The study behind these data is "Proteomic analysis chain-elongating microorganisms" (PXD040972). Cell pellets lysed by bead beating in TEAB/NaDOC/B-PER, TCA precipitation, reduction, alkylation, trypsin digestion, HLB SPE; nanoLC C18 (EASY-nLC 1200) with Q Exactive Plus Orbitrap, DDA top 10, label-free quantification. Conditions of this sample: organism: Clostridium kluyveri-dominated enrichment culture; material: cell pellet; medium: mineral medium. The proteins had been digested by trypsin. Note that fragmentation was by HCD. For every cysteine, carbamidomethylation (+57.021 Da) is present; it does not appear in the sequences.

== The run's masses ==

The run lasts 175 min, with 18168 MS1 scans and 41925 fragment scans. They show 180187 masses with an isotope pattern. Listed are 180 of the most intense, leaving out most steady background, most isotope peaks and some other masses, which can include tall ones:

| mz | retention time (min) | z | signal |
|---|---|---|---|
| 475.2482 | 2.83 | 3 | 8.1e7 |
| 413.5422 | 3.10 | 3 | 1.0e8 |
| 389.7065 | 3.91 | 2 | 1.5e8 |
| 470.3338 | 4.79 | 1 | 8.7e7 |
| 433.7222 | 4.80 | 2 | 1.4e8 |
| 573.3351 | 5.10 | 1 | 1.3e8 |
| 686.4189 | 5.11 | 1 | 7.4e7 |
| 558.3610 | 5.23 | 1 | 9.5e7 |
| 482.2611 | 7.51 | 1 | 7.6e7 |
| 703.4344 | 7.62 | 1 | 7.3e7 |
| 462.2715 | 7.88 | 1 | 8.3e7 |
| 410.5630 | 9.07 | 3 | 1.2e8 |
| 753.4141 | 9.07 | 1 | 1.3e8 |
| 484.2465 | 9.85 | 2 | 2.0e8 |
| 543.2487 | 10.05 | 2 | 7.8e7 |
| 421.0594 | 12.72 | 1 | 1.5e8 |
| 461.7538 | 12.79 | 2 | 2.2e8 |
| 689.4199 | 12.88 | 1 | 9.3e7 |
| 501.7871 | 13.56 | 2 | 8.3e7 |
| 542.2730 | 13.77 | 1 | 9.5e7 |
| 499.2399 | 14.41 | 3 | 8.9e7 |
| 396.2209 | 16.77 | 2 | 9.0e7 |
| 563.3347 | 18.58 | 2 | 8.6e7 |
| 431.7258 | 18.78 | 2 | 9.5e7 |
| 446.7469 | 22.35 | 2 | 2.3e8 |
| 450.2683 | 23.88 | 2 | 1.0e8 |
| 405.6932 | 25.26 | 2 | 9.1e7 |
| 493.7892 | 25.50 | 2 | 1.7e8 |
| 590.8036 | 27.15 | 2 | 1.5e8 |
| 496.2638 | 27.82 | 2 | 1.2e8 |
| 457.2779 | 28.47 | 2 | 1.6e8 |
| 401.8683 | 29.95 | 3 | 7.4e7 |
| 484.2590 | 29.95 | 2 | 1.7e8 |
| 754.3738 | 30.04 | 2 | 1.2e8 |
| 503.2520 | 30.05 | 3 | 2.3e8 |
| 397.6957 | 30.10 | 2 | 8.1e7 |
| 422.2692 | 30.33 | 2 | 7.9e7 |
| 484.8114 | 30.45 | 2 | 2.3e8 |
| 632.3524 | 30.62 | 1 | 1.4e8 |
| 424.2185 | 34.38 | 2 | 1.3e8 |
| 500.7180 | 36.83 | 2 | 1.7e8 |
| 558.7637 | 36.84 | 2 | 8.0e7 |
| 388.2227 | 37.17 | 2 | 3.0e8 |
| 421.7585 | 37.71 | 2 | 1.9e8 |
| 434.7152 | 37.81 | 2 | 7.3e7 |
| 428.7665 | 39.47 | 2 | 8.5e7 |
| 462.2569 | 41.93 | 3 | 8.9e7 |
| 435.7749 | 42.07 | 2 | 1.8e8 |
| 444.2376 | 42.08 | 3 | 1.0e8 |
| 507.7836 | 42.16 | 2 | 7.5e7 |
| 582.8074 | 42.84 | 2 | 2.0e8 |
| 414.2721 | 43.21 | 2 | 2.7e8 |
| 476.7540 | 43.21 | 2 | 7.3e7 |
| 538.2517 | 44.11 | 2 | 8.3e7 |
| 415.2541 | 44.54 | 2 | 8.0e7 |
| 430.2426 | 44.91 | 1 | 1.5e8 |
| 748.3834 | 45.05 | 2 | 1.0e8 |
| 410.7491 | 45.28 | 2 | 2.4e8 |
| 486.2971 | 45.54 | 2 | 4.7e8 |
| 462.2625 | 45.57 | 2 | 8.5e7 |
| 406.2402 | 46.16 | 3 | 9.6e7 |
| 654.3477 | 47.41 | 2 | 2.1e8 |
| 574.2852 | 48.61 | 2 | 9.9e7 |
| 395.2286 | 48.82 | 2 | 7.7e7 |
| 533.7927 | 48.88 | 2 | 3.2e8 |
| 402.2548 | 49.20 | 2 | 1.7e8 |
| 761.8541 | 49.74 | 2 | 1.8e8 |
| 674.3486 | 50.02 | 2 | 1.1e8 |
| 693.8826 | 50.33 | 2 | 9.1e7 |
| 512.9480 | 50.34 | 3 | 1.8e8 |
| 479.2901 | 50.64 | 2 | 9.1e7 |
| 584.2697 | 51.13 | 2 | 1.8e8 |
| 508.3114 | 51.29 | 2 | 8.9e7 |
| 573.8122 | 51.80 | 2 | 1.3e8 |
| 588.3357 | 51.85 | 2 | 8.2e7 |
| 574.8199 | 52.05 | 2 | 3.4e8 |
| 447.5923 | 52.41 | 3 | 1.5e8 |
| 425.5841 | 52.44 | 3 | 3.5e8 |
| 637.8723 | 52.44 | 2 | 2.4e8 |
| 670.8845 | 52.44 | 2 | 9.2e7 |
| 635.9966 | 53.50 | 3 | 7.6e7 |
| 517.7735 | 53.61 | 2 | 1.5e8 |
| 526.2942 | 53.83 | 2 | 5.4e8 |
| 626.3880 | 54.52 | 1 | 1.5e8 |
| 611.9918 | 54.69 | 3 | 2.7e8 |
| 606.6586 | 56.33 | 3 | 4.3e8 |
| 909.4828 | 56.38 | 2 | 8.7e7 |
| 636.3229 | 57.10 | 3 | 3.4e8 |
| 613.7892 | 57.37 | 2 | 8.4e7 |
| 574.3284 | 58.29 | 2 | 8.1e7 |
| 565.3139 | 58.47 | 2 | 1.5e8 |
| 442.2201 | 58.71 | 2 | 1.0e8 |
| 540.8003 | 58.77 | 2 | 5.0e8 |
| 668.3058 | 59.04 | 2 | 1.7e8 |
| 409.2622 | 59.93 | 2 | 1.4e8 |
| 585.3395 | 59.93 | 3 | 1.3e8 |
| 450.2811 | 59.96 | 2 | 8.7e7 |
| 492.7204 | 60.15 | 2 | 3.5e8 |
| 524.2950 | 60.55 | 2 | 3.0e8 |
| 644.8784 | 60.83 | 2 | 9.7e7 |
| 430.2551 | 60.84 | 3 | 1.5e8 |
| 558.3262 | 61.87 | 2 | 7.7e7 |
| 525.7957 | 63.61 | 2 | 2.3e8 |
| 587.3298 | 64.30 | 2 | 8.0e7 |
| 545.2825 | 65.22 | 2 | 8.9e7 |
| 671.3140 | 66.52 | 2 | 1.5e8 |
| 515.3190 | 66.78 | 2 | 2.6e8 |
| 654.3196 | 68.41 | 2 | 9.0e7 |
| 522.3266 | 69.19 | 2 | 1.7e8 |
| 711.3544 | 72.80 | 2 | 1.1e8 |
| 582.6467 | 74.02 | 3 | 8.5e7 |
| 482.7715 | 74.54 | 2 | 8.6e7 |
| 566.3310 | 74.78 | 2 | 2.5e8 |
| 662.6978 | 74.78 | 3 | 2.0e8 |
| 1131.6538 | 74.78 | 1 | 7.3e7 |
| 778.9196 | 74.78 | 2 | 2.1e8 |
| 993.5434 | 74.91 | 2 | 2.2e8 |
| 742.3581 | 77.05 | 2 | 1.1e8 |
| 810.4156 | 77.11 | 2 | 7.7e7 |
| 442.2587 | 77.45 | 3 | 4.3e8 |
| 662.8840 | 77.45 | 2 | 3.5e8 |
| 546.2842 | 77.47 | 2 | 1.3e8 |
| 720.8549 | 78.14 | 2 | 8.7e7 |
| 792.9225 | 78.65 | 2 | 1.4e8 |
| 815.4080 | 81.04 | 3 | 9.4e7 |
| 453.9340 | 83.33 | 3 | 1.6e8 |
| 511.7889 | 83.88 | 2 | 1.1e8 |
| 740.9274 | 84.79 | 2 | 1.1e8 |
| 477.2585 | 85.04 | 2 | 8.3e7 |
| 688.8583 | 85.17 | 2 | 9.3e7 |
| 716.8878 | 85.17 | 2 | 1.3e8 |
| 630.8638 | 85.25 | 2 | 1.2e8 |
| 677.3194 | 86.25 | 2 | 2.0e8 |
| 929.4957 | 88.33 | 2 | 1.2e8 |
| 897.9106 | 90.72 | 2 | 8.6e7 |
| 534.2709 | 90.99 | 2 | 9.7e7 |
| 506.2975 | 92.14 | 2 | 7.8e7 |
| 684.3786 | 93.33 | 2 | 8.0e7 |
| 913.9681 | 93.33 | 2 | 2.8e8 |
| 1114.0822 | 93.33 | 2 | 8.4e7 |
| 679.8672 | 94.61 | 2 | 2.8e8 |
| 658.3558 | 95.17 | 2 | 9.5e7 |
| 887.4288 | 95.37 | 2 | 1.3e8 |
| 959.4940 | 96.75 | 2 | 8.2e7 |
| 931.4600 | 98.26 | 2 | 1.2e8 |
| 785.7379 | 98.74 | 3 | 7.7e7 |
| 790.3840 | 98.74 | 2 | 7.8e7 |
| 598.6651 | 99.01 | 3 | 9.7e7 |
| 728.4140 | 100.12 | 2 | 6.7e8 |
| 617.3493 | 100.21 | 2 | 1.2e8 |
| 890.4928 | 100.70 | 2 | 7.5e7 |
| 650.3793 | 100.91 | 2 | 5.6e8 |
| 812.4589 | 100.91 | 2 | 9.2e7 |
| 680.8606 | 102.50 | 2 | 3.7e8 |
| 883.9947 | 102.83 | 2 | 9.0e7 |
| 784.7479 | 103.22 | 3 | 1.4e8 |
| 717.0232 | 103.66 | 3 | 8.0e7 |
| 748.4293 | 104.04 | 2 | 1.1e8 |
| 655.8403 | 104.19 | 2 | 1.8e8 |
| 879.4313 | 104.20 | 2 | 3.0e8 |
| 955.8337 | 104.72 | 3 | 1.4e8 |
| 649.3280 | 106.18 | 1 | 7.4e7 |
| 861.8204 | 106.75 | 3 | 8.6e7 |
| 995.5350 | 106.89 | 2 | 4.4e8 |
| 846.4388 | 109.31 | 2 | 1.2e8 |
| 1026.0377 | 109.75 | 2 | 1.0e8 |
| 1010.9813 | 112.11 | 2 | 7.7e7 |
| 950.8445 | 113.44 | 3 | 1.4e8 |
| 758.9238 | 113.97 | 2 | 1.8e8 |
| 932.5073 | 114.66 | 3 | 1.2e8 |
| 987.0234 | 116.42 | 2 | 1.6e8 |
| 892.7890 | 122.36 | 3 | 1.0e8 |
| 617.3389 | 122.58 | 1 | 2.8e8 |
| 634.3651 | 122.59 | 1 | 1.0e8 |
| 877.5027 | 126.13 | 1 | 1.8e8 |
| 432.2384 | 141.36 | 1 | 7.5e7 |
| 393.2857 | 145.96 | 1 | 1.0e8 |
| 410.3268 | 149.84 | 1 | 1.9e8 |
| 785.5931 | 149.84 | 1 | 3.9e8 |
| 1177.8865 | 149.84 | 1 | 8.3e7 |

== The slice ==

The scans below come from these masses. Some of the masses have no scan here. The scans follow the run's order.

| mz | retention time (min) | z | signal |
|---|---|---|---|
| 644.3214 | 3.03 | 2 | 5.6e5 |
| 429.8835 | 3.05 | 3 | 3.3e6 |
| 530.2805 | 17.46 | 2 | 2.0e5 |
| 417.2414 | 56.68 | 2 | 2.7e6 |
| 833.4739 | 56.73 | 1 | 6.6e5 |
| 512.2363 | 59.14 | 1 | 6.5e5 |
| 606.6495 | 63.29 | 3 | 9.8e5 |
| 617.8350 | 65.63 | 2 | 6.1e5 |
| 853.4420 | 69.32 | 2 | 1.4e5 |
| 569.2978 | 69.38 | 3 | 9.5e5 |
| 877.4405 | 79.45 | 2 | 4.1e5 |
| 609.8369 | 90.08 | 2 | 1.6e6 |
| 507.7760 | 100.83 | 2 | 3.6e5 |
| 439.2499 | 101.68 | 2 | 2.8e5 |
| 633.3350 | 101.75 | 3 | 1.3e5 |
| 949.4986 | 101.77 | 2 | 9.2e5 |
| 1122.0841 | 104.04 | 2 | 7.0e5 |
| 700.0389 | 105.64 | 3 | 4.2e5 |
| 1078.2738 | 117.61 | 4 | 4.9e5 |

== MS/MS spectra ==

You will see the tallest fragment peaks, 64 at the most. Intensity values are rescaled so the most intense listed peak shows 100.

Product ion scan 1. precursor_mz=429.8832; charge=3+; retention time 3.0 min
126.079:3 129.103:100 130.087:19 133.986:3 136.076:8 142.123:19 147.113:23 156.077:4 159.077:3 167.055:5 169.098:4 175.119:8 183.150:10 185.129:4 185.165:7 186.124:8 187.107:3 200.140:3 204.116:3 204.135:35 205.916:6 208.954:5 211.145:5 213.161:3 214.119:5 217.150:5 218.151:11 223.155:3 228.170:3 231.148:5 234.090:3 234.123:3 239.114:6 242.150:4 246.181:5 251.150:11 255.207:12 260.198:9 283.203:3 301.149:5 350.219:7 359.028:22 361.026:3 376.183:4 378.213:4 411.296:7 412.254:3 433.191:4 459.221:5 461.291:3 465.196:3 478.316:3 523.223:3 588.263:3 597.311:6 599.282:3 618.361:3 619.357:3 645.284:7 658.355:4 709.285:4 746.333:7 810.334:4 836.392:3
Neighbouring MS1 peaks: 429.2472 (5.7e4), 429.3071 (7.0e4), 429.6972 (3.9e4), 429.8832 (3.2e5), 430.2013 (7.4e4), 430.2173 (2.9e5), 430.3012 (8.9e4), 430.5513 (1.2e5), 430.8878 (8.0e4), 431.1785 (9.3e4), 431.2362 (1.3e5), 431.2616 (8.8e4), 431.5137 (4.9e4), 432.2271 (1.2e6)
Peptide call: KVLHTGEM(+15.99)GDGK
Est. probability: 0.99
Peak identities: 129.103 (y(1)-H2O); 130.087 (y(1)-NH3); 147.113 (y(1)); 186.124 (y(2)-H2O); 187.107 (y(2)-NH3); 204.135 (y(2)); 211.145 (b(2)-NH3); 228.170 (b(2)); 231.148 (b(4)-NH3++); 301.149 (y(3)-H2O); 350.219 (internal VLH); 376.183 (y(4)); 459.221 (y(5)-CH4SO); 461.291 (b(4)-NH3); 465.196 (y(9)-H2O++); 478.316 (b(4)); 523.223 (y(5)); 588.263 (y(6)-CH4SO); 619.357 (b(6)-NH3); 645.284 (y(7)-CH4SO); 709.285 (y(7)); 746.333 (y(8)-CH4SO); 810.334 (y(8))

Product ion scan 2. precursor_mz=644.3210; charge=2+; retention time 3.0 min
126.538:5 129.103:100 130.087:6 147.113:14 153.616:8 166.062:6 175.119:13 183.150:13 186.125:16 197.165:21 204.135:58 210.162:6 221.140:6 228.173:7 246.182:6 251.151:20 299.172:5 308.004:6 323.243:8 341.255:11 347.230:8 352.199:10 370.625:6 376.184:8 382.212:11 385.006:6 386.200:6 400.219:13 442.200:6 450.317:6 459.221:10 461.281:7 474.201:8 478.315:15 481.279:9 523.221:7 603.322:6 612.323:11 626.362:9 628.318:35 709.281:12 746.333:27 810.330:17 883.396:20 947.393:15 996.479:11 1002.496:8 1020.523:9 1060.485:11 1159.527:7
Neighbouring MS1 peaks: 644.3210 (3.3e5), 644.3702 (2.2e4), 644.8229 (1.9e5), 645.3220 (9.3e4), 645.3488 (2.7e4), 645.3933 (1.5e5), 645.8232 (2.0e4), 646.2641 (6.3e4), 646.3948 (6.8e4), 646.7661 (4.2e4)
The same neutral mass as scan 1, at another charge and at about the same time. Recurring here: scan 1's b(2), b(4), y(1), y(2), y(4), y(5), y(7) and y(8).
Peptide call: KVLHTGEM(+15.99)GDGK
Est. probability: 0.99
Peak identities: 129.103 (y(1)-H2O); 130.087 (y(1)-NH3); 147.113 (y(1)); 186.125 (y(2)-H2O); 204.135 (y(2)); 210.162 (b(2)-H2O); 228.173 (b(2)); 323.243 (b(3)-H2O); 341.255 (b(3)); 352.199 (internal LHT); 376.184 (y(4)); 442.200 (y(9)-CH4SO++); 450.317 (a(4)); 459.221 (y(5)-CH4SO); 461.281 (b(4)-NH3); 474.201 (y(9)++); 478.315 (b(4)); 523.221 (y(5)); 612.323 (parent-CH4SO++); 709.281 (y(7)); 746.333 (y(8)-CH4SO); 810.330 (y(8)); 883.396 (y(9)-CH4SO); 947.393 (y(9)); 996.479 (y(10)-CH4SO); 1060.485 (y(10)); 1159.527 (y(11))

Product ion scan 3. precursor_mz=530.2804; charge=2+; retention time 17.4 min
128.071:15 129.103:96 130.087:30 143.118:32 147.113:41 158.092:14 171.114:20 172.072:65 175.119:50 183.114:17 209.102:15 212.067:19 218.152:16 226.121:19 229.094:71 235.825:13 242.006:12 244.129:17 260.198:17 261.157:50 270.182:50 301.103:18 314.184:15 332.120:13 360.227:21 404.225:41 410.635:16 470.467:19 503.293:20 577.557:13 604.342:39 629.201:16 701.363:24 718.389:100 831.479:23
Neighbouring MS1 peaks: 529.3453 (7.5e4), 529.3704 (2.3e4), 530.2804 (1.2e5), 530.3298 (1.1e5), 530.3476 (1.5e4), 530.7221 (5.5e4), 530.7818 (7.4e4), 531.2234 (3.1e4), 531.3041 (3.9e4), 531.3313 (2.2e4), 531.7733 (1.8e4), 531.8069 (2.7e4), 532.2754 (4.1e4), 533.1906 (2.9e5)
Peptide call: NGGINTVTQR
Est. probability: 0.99
Peak identities: 143.118 (internal GI-CO); 158.092 (y(1)-NH3); 171.114 (internal GI); 172.072 (b(2)); 175.119 (y(1)); 212.067 (b(3)-NH3); 229.094 (b(3)); 404.225 (y(3)); 503.293 (y(4)); 604.342 (y(5)); 701.363 (y(6)-NH3); 718.389 (y(6)); 831.479 (y(7))

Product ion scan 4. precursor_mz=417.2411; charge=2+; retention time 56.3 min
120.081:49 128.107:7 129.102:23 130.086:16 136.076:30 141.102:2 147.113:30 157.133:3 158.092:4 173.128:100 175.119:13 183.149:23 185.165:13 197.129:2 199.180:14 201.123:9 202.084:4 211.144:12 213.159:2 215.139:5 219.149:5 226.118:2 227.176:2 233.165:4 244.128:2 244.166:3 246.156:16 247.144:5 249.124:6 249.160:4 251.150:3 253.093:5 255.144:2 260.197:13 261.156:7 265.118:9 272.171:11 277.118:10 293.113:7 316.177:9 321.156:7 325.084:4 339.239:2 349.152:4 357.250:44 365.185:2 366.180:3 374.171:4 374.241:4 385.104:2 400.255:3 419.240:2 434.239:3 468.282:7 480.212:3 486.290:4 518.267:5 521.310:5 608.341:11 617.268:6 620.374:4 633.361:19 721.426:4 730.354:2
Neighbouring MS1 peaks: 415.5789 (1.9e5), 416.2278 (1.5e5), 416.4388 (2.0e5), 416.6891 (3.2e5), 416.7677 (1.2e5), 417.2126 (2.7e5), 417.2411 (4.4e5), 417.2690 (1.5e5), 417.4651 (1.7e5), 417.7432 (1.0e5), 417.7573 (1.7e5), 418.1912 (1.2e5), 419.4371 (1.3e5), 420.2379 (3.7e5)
Peptide call: SLFEPIK
Est. probability: 0.85
Peak identities: 120.081 (Imm-F); 129.102 (y(1)-H2O); 130.086 (y(1)-NH3); 147.113 (y(1)); 173.128 (a(2)); 183.149 (internal PI-CO); 201.123 (b(2)); 211.144 (internal PI); 249.124 (internal FE-CO); 260.197 (y(2)); 277.118 (internal FE); 339.239 (y(3)-H2O); 357.250 (y(3)); 374.171 (internal FEP); 468.282 (y(4)-H2O); 486.290 (y(4)); 633.361 (y(5))

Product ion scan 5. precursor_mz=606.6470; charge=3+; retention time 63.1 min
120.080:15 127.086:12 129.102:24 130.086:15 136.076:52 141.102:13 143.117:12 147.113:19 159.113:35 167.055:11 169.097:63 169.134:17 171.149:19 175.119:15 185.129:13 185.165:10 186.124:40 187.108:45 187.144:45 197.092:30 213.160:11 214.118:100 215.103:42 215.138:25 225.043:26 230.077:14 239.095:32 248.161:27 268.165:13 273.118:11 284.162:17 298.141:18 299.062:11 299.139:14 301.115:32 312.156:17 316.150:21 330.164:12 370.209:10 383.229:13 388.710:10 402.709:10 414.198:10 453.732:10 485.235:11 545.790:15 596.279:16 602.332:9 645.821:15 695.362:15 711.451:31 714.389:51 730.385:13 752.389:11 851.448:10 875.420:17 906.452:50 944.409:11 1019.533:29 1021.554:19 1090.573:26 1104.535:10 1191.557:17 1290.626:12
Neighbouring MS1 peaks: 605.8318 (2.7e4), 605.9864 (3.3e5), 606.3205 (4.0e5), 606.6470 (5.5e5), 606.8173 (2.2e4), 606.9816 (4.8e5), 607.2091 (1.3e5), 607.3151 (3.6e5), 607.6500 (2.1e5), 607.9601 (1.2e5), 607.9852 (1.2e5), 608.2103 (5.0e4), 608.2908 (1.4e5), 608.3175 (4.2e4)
Peptide call: VDTIVVSTQHDEFVTK
Est. probability: 0.99
Peak identities: 120.080 (Imm-F); 129.102 (y(1)-H2O); 130.086 (y(1)-NH3); 147.113 (y(1)); 187.108 (a(2)); 197.092 (b(2)-H2O); 215.103 (b(2)); 248.161 (y(2)); 298.141 (b(3)-H2O); 312.156 (internal DTI-H2O); 316.150 (b(3)); 330.164 (internal DTI); 596.279 (y(10)++); 645.821 (y(11)++); 695.362 (y(12)++); 875.420 (y(7)); 1104.535 (y(9)); 1191.557 (y(10)); 1290.626 (y(11))

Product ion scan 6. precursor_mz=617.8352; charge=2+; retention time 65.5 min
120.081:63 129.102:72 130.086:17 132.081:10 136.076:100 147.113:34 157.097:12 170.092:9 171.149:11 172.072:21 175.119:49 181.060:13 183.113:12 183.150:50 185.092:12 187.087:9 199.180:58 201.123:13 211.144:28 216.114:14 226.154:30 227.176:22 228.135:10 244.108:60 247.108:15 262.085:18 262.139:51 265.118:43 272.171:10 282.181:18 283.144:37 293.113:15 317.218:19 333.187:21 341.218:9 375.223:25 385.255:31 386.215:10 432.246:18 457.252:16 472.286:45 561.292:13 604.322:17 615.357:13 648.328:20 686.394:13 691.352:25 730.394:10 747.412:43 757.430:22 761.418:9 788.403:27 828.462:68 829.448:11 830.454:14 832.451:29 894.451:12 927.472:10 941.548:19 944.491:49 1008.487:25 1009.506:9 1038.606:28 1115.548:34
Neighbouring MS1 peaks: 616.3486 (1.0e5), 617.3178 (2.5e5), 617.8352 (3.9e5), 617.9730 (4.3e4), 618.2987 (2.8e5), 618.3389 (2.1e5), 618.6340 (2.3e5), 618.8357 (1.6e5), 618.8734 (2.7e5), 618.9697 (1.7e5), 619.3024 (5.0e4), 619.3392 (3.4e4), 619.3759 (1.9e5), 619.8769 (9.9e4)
Peptide call: ILNM(+15.99)QFSPIR
Est. probability: 0.99
Peak identities: 120.081 (Imm-F); 175.119 (y(1)); 199.180 (a(2)); 227.176 (b(2)); 341.218 (b(3)); 385.255 (y(3)); 472.286 (y(4)); 561.292 (y(9)++); 730.394 (y(6)-NH3); 747.412 (y(6)); 830.454 (y(7)-CH4SO); 894.451 (y(7)); 944.491 (y(8)-CH4SO); 1008.487 (y(8))

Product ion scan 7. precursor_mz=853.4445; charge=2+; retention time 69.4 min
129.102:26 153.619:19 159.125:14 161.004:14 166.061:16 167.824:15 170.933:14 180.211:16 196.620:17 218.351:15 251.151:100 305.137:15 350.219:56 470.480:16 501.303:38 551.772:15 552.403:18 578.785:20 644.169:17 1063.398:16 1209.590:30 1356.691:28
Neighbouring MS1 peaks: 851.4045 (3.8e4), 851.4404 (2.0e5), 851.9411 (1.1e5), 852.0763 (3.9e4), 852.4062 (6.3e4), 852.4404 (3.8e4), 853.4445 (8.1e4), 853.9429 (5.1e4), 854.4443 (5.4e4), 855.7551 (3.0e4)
Peptide call: LHVFYSETEVGPVTK
Est. probability: 0.90
Peak identities: 129.102 (y(1)-H2O); 251.151 (b(2)); 350.219 (b(3)); 501.303 (y(5)); 1209.590 (y(11))

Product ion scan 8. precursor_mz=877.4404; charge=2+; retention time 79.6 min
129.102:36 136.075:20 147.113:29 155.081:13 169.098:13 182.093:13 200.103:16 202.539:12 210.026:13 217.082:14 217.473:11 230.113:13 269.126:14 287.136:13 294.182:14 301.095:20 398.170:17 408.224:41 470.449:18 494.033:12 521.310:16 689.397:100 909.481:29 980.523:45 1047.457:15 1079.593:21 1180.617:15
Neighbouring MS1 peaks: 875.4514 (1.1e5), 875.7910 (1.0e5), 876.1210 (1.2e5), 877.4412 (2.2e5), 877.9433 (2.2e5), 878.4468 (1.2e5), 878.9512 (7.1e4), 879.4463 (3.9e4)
Peptide call: QASETGTVAGYPAINFK
Est. probability: 0.99
Peak identities: 129.102 (y(1)-H2O); 136.075 (Imm-Y); 147.113 (y(1)); 169.098 (internal PA); 182.093 (b(2)-H2O); 200.103 (b(2)); 217.082 (internal SE); 269.126 (b(3)-H2O); 287.136 (b(3)); 294.182 (y(2)); 398.170 (b(4)-H2O); 408.224 (y(3)); 521.310 (y(4)); 689.397 (y(6)); 909.481 (y(8)); 980.523 (y(9)); 1079.593 (y(10))

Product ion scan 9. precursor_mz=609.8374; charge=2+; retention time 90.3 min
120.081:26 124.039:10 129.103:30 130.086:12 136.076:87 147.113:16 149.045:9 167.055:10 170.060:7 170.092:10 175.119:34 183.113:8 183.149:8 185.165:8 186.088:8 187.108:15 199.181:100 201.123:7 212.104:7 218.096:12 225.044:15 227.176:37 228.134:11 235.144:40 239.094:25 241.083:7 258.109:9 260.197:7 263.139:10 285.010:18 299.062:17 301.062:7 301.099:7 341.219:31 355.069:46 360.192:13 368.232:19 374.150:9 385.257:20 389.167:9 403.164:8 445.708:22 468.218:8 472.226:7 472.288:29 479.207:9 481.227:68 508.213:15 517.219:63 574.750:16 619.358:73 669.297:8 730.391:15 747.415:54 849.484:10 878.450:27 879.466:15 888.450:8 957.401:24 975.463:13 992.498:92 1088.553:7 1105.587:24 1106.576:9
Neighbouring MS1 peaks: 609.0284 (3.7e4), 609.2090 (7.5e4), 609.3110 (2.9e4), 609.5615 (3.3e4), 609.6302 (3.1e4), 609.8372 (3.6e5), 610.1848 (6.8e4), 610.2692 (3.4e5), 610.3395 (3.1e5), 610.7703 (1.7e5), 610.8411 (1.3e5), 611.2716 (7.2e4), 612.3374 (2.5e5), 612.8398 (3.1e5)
Against scan 6, the neutral mass is about 16.00 Da lighter. Recurring here: scan 6's b(2), b(3), y(1), y(3), y(4) and y(6). Shifted by that mass: that scan's y(7) to 878.450, y(8) to 992.498.
Peptide call: ILNMQFSPIR
Est. probability: 0.99
Peak identities: 120.081 (Imm-F); 175.119 (y(1)); 199.181 (a(2)); 227.176 (b(2)); 228.134 (internal LN); 341.219 (b(3)); 368.232 (y(3)-NH3); 374.150 (internal NMQ); 385.257 (y(3)); 472.288 (y(4)); 619.358 (y(5)); 730.391 (y(6)-NH3); 747.415 (y(6)); 878.450 (y(7)); 992.498 (y(8)); 1088.553 (y(9)-NH3); 1105.587 (y(9))

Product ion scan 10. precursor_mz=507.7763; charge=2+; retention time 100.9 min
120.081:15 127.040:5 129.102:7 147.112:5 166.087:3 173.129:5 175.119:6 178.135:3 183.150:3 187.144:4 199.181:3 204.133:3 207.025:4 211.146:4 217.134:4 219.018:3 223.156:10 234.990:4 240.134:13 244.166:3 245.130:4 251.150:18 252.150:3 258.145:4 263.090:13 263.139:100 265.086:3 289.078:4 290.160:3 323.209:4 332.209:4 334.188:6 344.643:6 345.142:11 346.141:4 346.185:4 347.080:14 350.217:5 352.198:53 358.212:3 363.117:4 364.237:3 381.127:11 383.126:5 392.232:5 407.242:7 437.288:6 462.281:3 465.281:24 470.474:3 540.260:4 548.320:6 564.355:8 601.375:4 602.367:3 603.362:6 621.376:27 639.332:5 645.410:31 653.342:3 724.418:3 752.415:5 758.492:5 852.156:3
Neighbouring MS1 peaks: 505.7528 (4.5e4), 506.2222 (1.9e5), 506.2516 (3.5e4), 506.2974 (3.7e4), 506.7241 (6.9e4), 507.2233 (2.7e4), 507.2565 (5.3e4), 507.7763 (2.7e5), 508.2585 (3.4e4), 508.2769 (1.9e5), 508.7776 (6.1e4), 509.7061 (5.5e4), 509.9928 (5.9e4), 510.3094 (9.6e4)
Peptide call: TIHLVGMPF
Est. probability: 0.99
Peak identities: 120.081 (Imm-F); 166.087 (y(1)); 187.144 (a(2)); 223.156 (internal IH-CO); 245.130 (y(2)-H2O); 251.150 (internal IH); 263.139 (y(2)); 334.188 (b(3)-H2O); 352.198 (b(3)); 364.237 (internal IHL); 407.242 (internal HLVG); 437.288 (a(4)); 465.281 (b(4)); 564.355 (b(5)); 603.362 (b(6)-H2O); 621.376 (b(6)); 724.418 (a(7)); 752.415 (b(7))

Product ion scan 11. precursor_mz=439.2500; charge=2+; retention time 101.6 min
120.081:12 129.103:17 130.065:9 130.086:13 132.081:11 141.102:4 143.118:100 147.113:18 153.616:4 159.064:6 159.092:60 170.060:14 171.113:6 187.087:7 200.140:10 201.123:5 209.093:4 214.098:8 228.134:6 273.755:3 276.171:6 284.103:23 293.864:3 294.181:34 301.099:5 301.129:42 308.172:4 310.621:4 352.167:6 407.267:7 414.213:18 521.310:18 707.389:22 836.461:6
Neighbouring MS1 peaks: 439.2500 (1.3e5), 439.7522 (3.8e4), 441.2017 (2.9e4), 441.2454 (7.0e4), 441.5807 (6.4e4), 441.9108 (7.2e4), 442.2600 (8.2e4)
Peptide call: GLWNIFK
Est. probability: 0.99
Peak identities: 120.081 (Imm-F); 129.103 (y(1)-H2O); 130.086 (y(1)-NH3); 143.118 (a(2)); 147.113 (y(1)); 159.092 (Imm-W); 171.113 (b(2)); 200.140 (internal NI-CO); 228.134 (internal NI); 276.171 (y(2)-H2O); 294.181 (y(2)); 301.129 (internal WN); 407.267 (y(3)); 414.213 (internal LWN); 521.310 (y(4)); 707.389 (y(5))

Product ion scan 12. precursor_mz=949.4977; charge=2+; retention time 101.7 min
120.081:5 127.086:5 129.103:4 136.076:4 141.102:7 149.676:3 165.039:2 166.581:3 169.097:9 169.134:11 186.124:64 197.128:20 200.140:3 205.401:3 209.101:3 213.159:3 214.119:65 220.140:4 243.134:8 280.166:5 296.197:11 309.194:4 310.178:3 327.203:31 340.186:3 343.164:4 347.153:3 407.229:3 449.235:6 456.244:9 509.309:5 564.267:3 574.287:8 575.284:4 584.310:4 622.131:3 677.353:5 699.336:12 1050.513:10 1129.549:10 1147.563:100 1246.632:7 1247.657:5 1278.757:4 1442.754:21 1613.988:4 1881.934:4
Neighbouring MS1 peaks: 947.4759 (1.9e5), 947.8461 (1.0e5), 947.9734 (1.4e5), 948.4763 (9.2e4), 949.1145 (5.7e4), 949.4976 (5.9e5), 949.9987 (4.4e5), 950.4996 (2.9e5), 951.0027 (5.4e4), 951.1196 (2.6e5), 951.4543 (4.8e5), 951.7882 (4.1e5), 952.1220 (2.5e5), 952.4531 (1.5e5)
Peptide call: NVIEPVVPPEFLDSNTK
Est. probability: 0.99
Peak identities: 120.081 (Imm-F); 129.103 (y(1)-H2O); 169.134 (internal PV-CO); 186.124 (a(2)); 197.128 (internal PV); 213.159 (internal VI); 214.119 (b(2)); 243.134 (internal IE); 296.197 (internal PVV); 309.194 (b(3)-H2O); 310.178 (b(3)-NH3); 327.203 (b(3)); 340.186 (internal IEP); 449.235 (y(4)); 456.244 (b(4)); 564.267 (y(5)); 574.287 (y(10)++); 584.310 (internal PPEFL); 677.353 (y(6)); 699.336 (internal PPEFLD); 1050.513 (y(9)); 1129.549 (y(10)-H2O); 1147.563 (y(10)); 1246.632 (y(11)); 1442.754 (y(13))

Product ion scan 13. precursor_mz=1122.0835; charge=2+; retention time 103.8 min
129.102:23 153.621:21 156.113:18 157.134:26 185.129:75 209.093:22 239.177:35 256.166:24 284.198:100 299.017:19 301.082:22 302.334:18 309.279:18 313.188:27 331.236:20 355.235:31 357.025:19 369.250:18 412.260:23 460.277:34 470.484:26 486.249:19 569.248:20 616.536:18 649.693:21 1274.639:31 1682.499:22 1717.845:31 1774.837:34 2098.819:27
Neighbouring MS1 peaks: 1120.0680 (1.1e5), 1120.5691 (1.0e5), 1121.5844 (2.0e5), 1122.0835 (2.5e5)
Peptide call: LAVIAGPCSVESEEQIVEIAK selected as M+1
Est. probability: 0.90
Peak identities: 129.102 (y(1)-H2O); 157.134 (a(2)); 185.129 (b(2)); 284.198 (b(3)); 331.236 (y(3)); 355.235 (internal AVIA); 460.277 (y(4)); 1274.639 (y(11)); 1717.845 (y(15)); 1774.837 (y(16))

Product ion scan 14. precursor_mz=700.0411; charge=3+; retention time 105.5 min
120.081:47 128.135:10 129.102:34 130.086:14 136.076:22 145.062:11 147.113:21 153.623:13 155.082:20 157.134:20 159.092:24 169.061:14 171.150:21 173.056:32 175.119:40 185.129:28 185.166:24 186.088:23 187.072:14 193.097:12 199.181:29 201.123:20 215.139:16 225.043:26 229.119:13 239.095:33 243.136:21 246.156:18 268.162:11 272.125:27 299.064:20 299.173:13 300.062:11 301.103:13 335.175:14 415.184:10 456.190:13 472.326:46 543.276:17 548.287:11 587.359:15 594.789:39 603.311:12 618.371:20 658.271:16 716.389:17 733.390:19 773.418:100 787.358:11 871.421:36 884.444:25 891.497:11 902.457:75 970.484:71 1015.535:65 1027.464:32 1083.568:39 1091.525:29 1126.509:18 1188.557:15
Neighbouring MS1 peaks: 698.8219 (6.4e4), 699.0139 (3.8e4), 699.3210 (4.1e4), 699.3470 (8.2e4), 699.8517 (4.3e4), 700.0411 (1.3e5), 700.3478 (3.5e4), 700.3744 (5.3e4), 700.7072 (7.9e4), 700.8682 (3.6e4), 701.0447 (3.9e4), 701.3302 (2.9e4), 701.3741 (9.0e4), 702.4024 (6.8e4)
Peptide call: ALNEKGEEVIIEGEDLLAR
Est. probability: 0.99
Peak identities: 157.134 (a(2)); 169.061 (internal GE-H2O); 175.119 (y(1)); 185.129 (b(2)); 187.072 (internal GE); 201.123 (internal EV-CO); 215.139 (internal IE-CO); 229.119 (internal EV); 243.136 (internal IE); 246.156 (y(2)); 299.173 (b(3)); 415.184 (internal GEEV); 472.326 (y(4)); 587.359 (y(5)); 716.389 (y(6)); 773.418 (y(7)); 871.421 (b(8)); 884.444 (y(8)-H2O); 902.457 (y(8)); 970.484 (b(9)); 1015.535 (y(9)); 1083.568 (b(10))

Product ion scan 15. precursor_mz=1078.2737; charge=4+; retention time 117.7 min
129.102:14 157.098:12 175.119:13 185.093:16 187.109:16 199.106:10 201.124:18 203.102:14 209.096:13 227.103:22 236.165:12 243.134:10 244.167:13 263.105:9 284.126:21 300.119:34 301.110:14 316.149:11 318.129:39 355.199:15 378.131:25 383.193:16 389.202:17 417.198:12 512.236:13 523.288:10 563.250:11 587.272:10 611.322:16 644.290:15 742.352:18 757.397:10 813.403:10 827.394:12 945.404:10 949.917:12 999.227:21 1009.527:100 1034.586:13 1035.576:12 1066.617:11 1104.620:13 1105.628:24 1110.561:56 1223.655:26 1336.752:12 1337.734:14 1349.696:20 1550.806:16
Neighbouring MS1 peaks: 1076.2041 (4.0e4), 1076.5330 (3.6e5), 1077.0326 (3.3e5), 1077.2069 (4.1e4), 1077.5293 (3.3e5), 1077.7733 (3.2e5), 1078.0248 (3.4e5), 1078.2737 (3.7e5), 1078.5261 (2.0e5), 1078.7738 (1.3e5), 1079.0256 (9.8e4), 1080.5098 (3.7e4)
Peptide call: TTDVTGSISLPEGVEMVMPGDHIDM(+15.99)NVELITPVAMHEGLR selected as M+3
Est. probability: 0.30
Other candidates: TTDVTGSISLPEGVEMVM(+15.99)PGDHIDMNVELITPVAMHEGLR selected as M+3 (0.30); TTDVTGSISLPEGVEM(+15.99)VMPGDHIDMNVELITPVAMHEGLR selected as M+3 (0.25)
Peak identities, assuming the first: 129.102 (internal GV-CO); 157.098 (internal GV); 175.119 (y(1)); 185.093 (b(2)-H2O); 199.106 (internal TP); 201.124 (internal VT); 203.102 (b(2)); 227.103 (internal PE); 243.134 (internal EL); 284.126 (internal PEG); 300.119 (b(3)-H2O); 316.149 (internal TDV); 318.129 (b(3)); 383.193 (internal PEGV); 389.202 (a(4)); 417.198 (b(4)); 512.236 (internal PEGVE); 611.322 (y(5)); 644.290 (b(7)-H2O); 813.403 (y(7)); 1009.527 (y(9)); 1110.561 (y(10)); 1223.655 (y(11)); 1336.752 (y(12))

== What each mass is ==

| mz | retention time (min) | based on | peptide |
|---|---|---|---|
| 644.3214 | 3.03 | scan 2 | KVLHTGEM(+15.99)GDGK |
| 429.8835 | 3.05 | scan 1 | KVLHTGEM(+15.99)GDGK |
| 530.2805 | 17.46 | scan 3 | NGGINTVTQR |
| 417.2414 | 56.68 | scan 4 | SLFEPIK |
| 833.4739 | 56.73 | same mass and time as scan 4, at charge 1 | SLFEPIK |
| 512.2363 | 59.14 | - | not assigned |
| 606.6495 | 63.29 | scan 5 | VDTIVVSTQHDEFVTK |
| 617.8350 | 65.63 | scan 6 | ILNM(+15.99)QFSPIR |
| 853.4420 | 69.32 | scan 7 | LHVFYSETEVGPVTK |
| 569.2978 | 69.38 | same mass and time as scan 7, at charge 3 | LHVFYSETEVGPVTK |
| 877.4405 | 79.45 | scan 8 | QASETGTVAGYPAINFK |
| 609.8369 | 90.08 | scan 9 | ILNMQFSPIR |
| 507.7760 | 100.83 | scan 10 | TIHLVGMPF |
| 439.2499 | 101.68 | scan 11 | GLWNIFK |
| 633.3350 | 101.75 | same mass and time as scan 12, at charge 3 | NVIEPVVPPEFLDSNTK |
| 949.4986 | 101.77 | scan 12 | NVIEPVVPPEFLDSNTK |
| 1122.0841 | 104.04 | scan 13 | LAVIAGPCSVESEEQIVEIAK selected as M+1 |
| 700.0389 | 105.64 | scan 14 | ALNEKGEEVIIEGEDLLAR |
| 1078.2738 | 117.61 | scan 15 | TTDVTGSISLPEGVEMVMPGDHIDM(+15.99)NVELITPVAMHEGLR selected as M+3 (site uncertain) |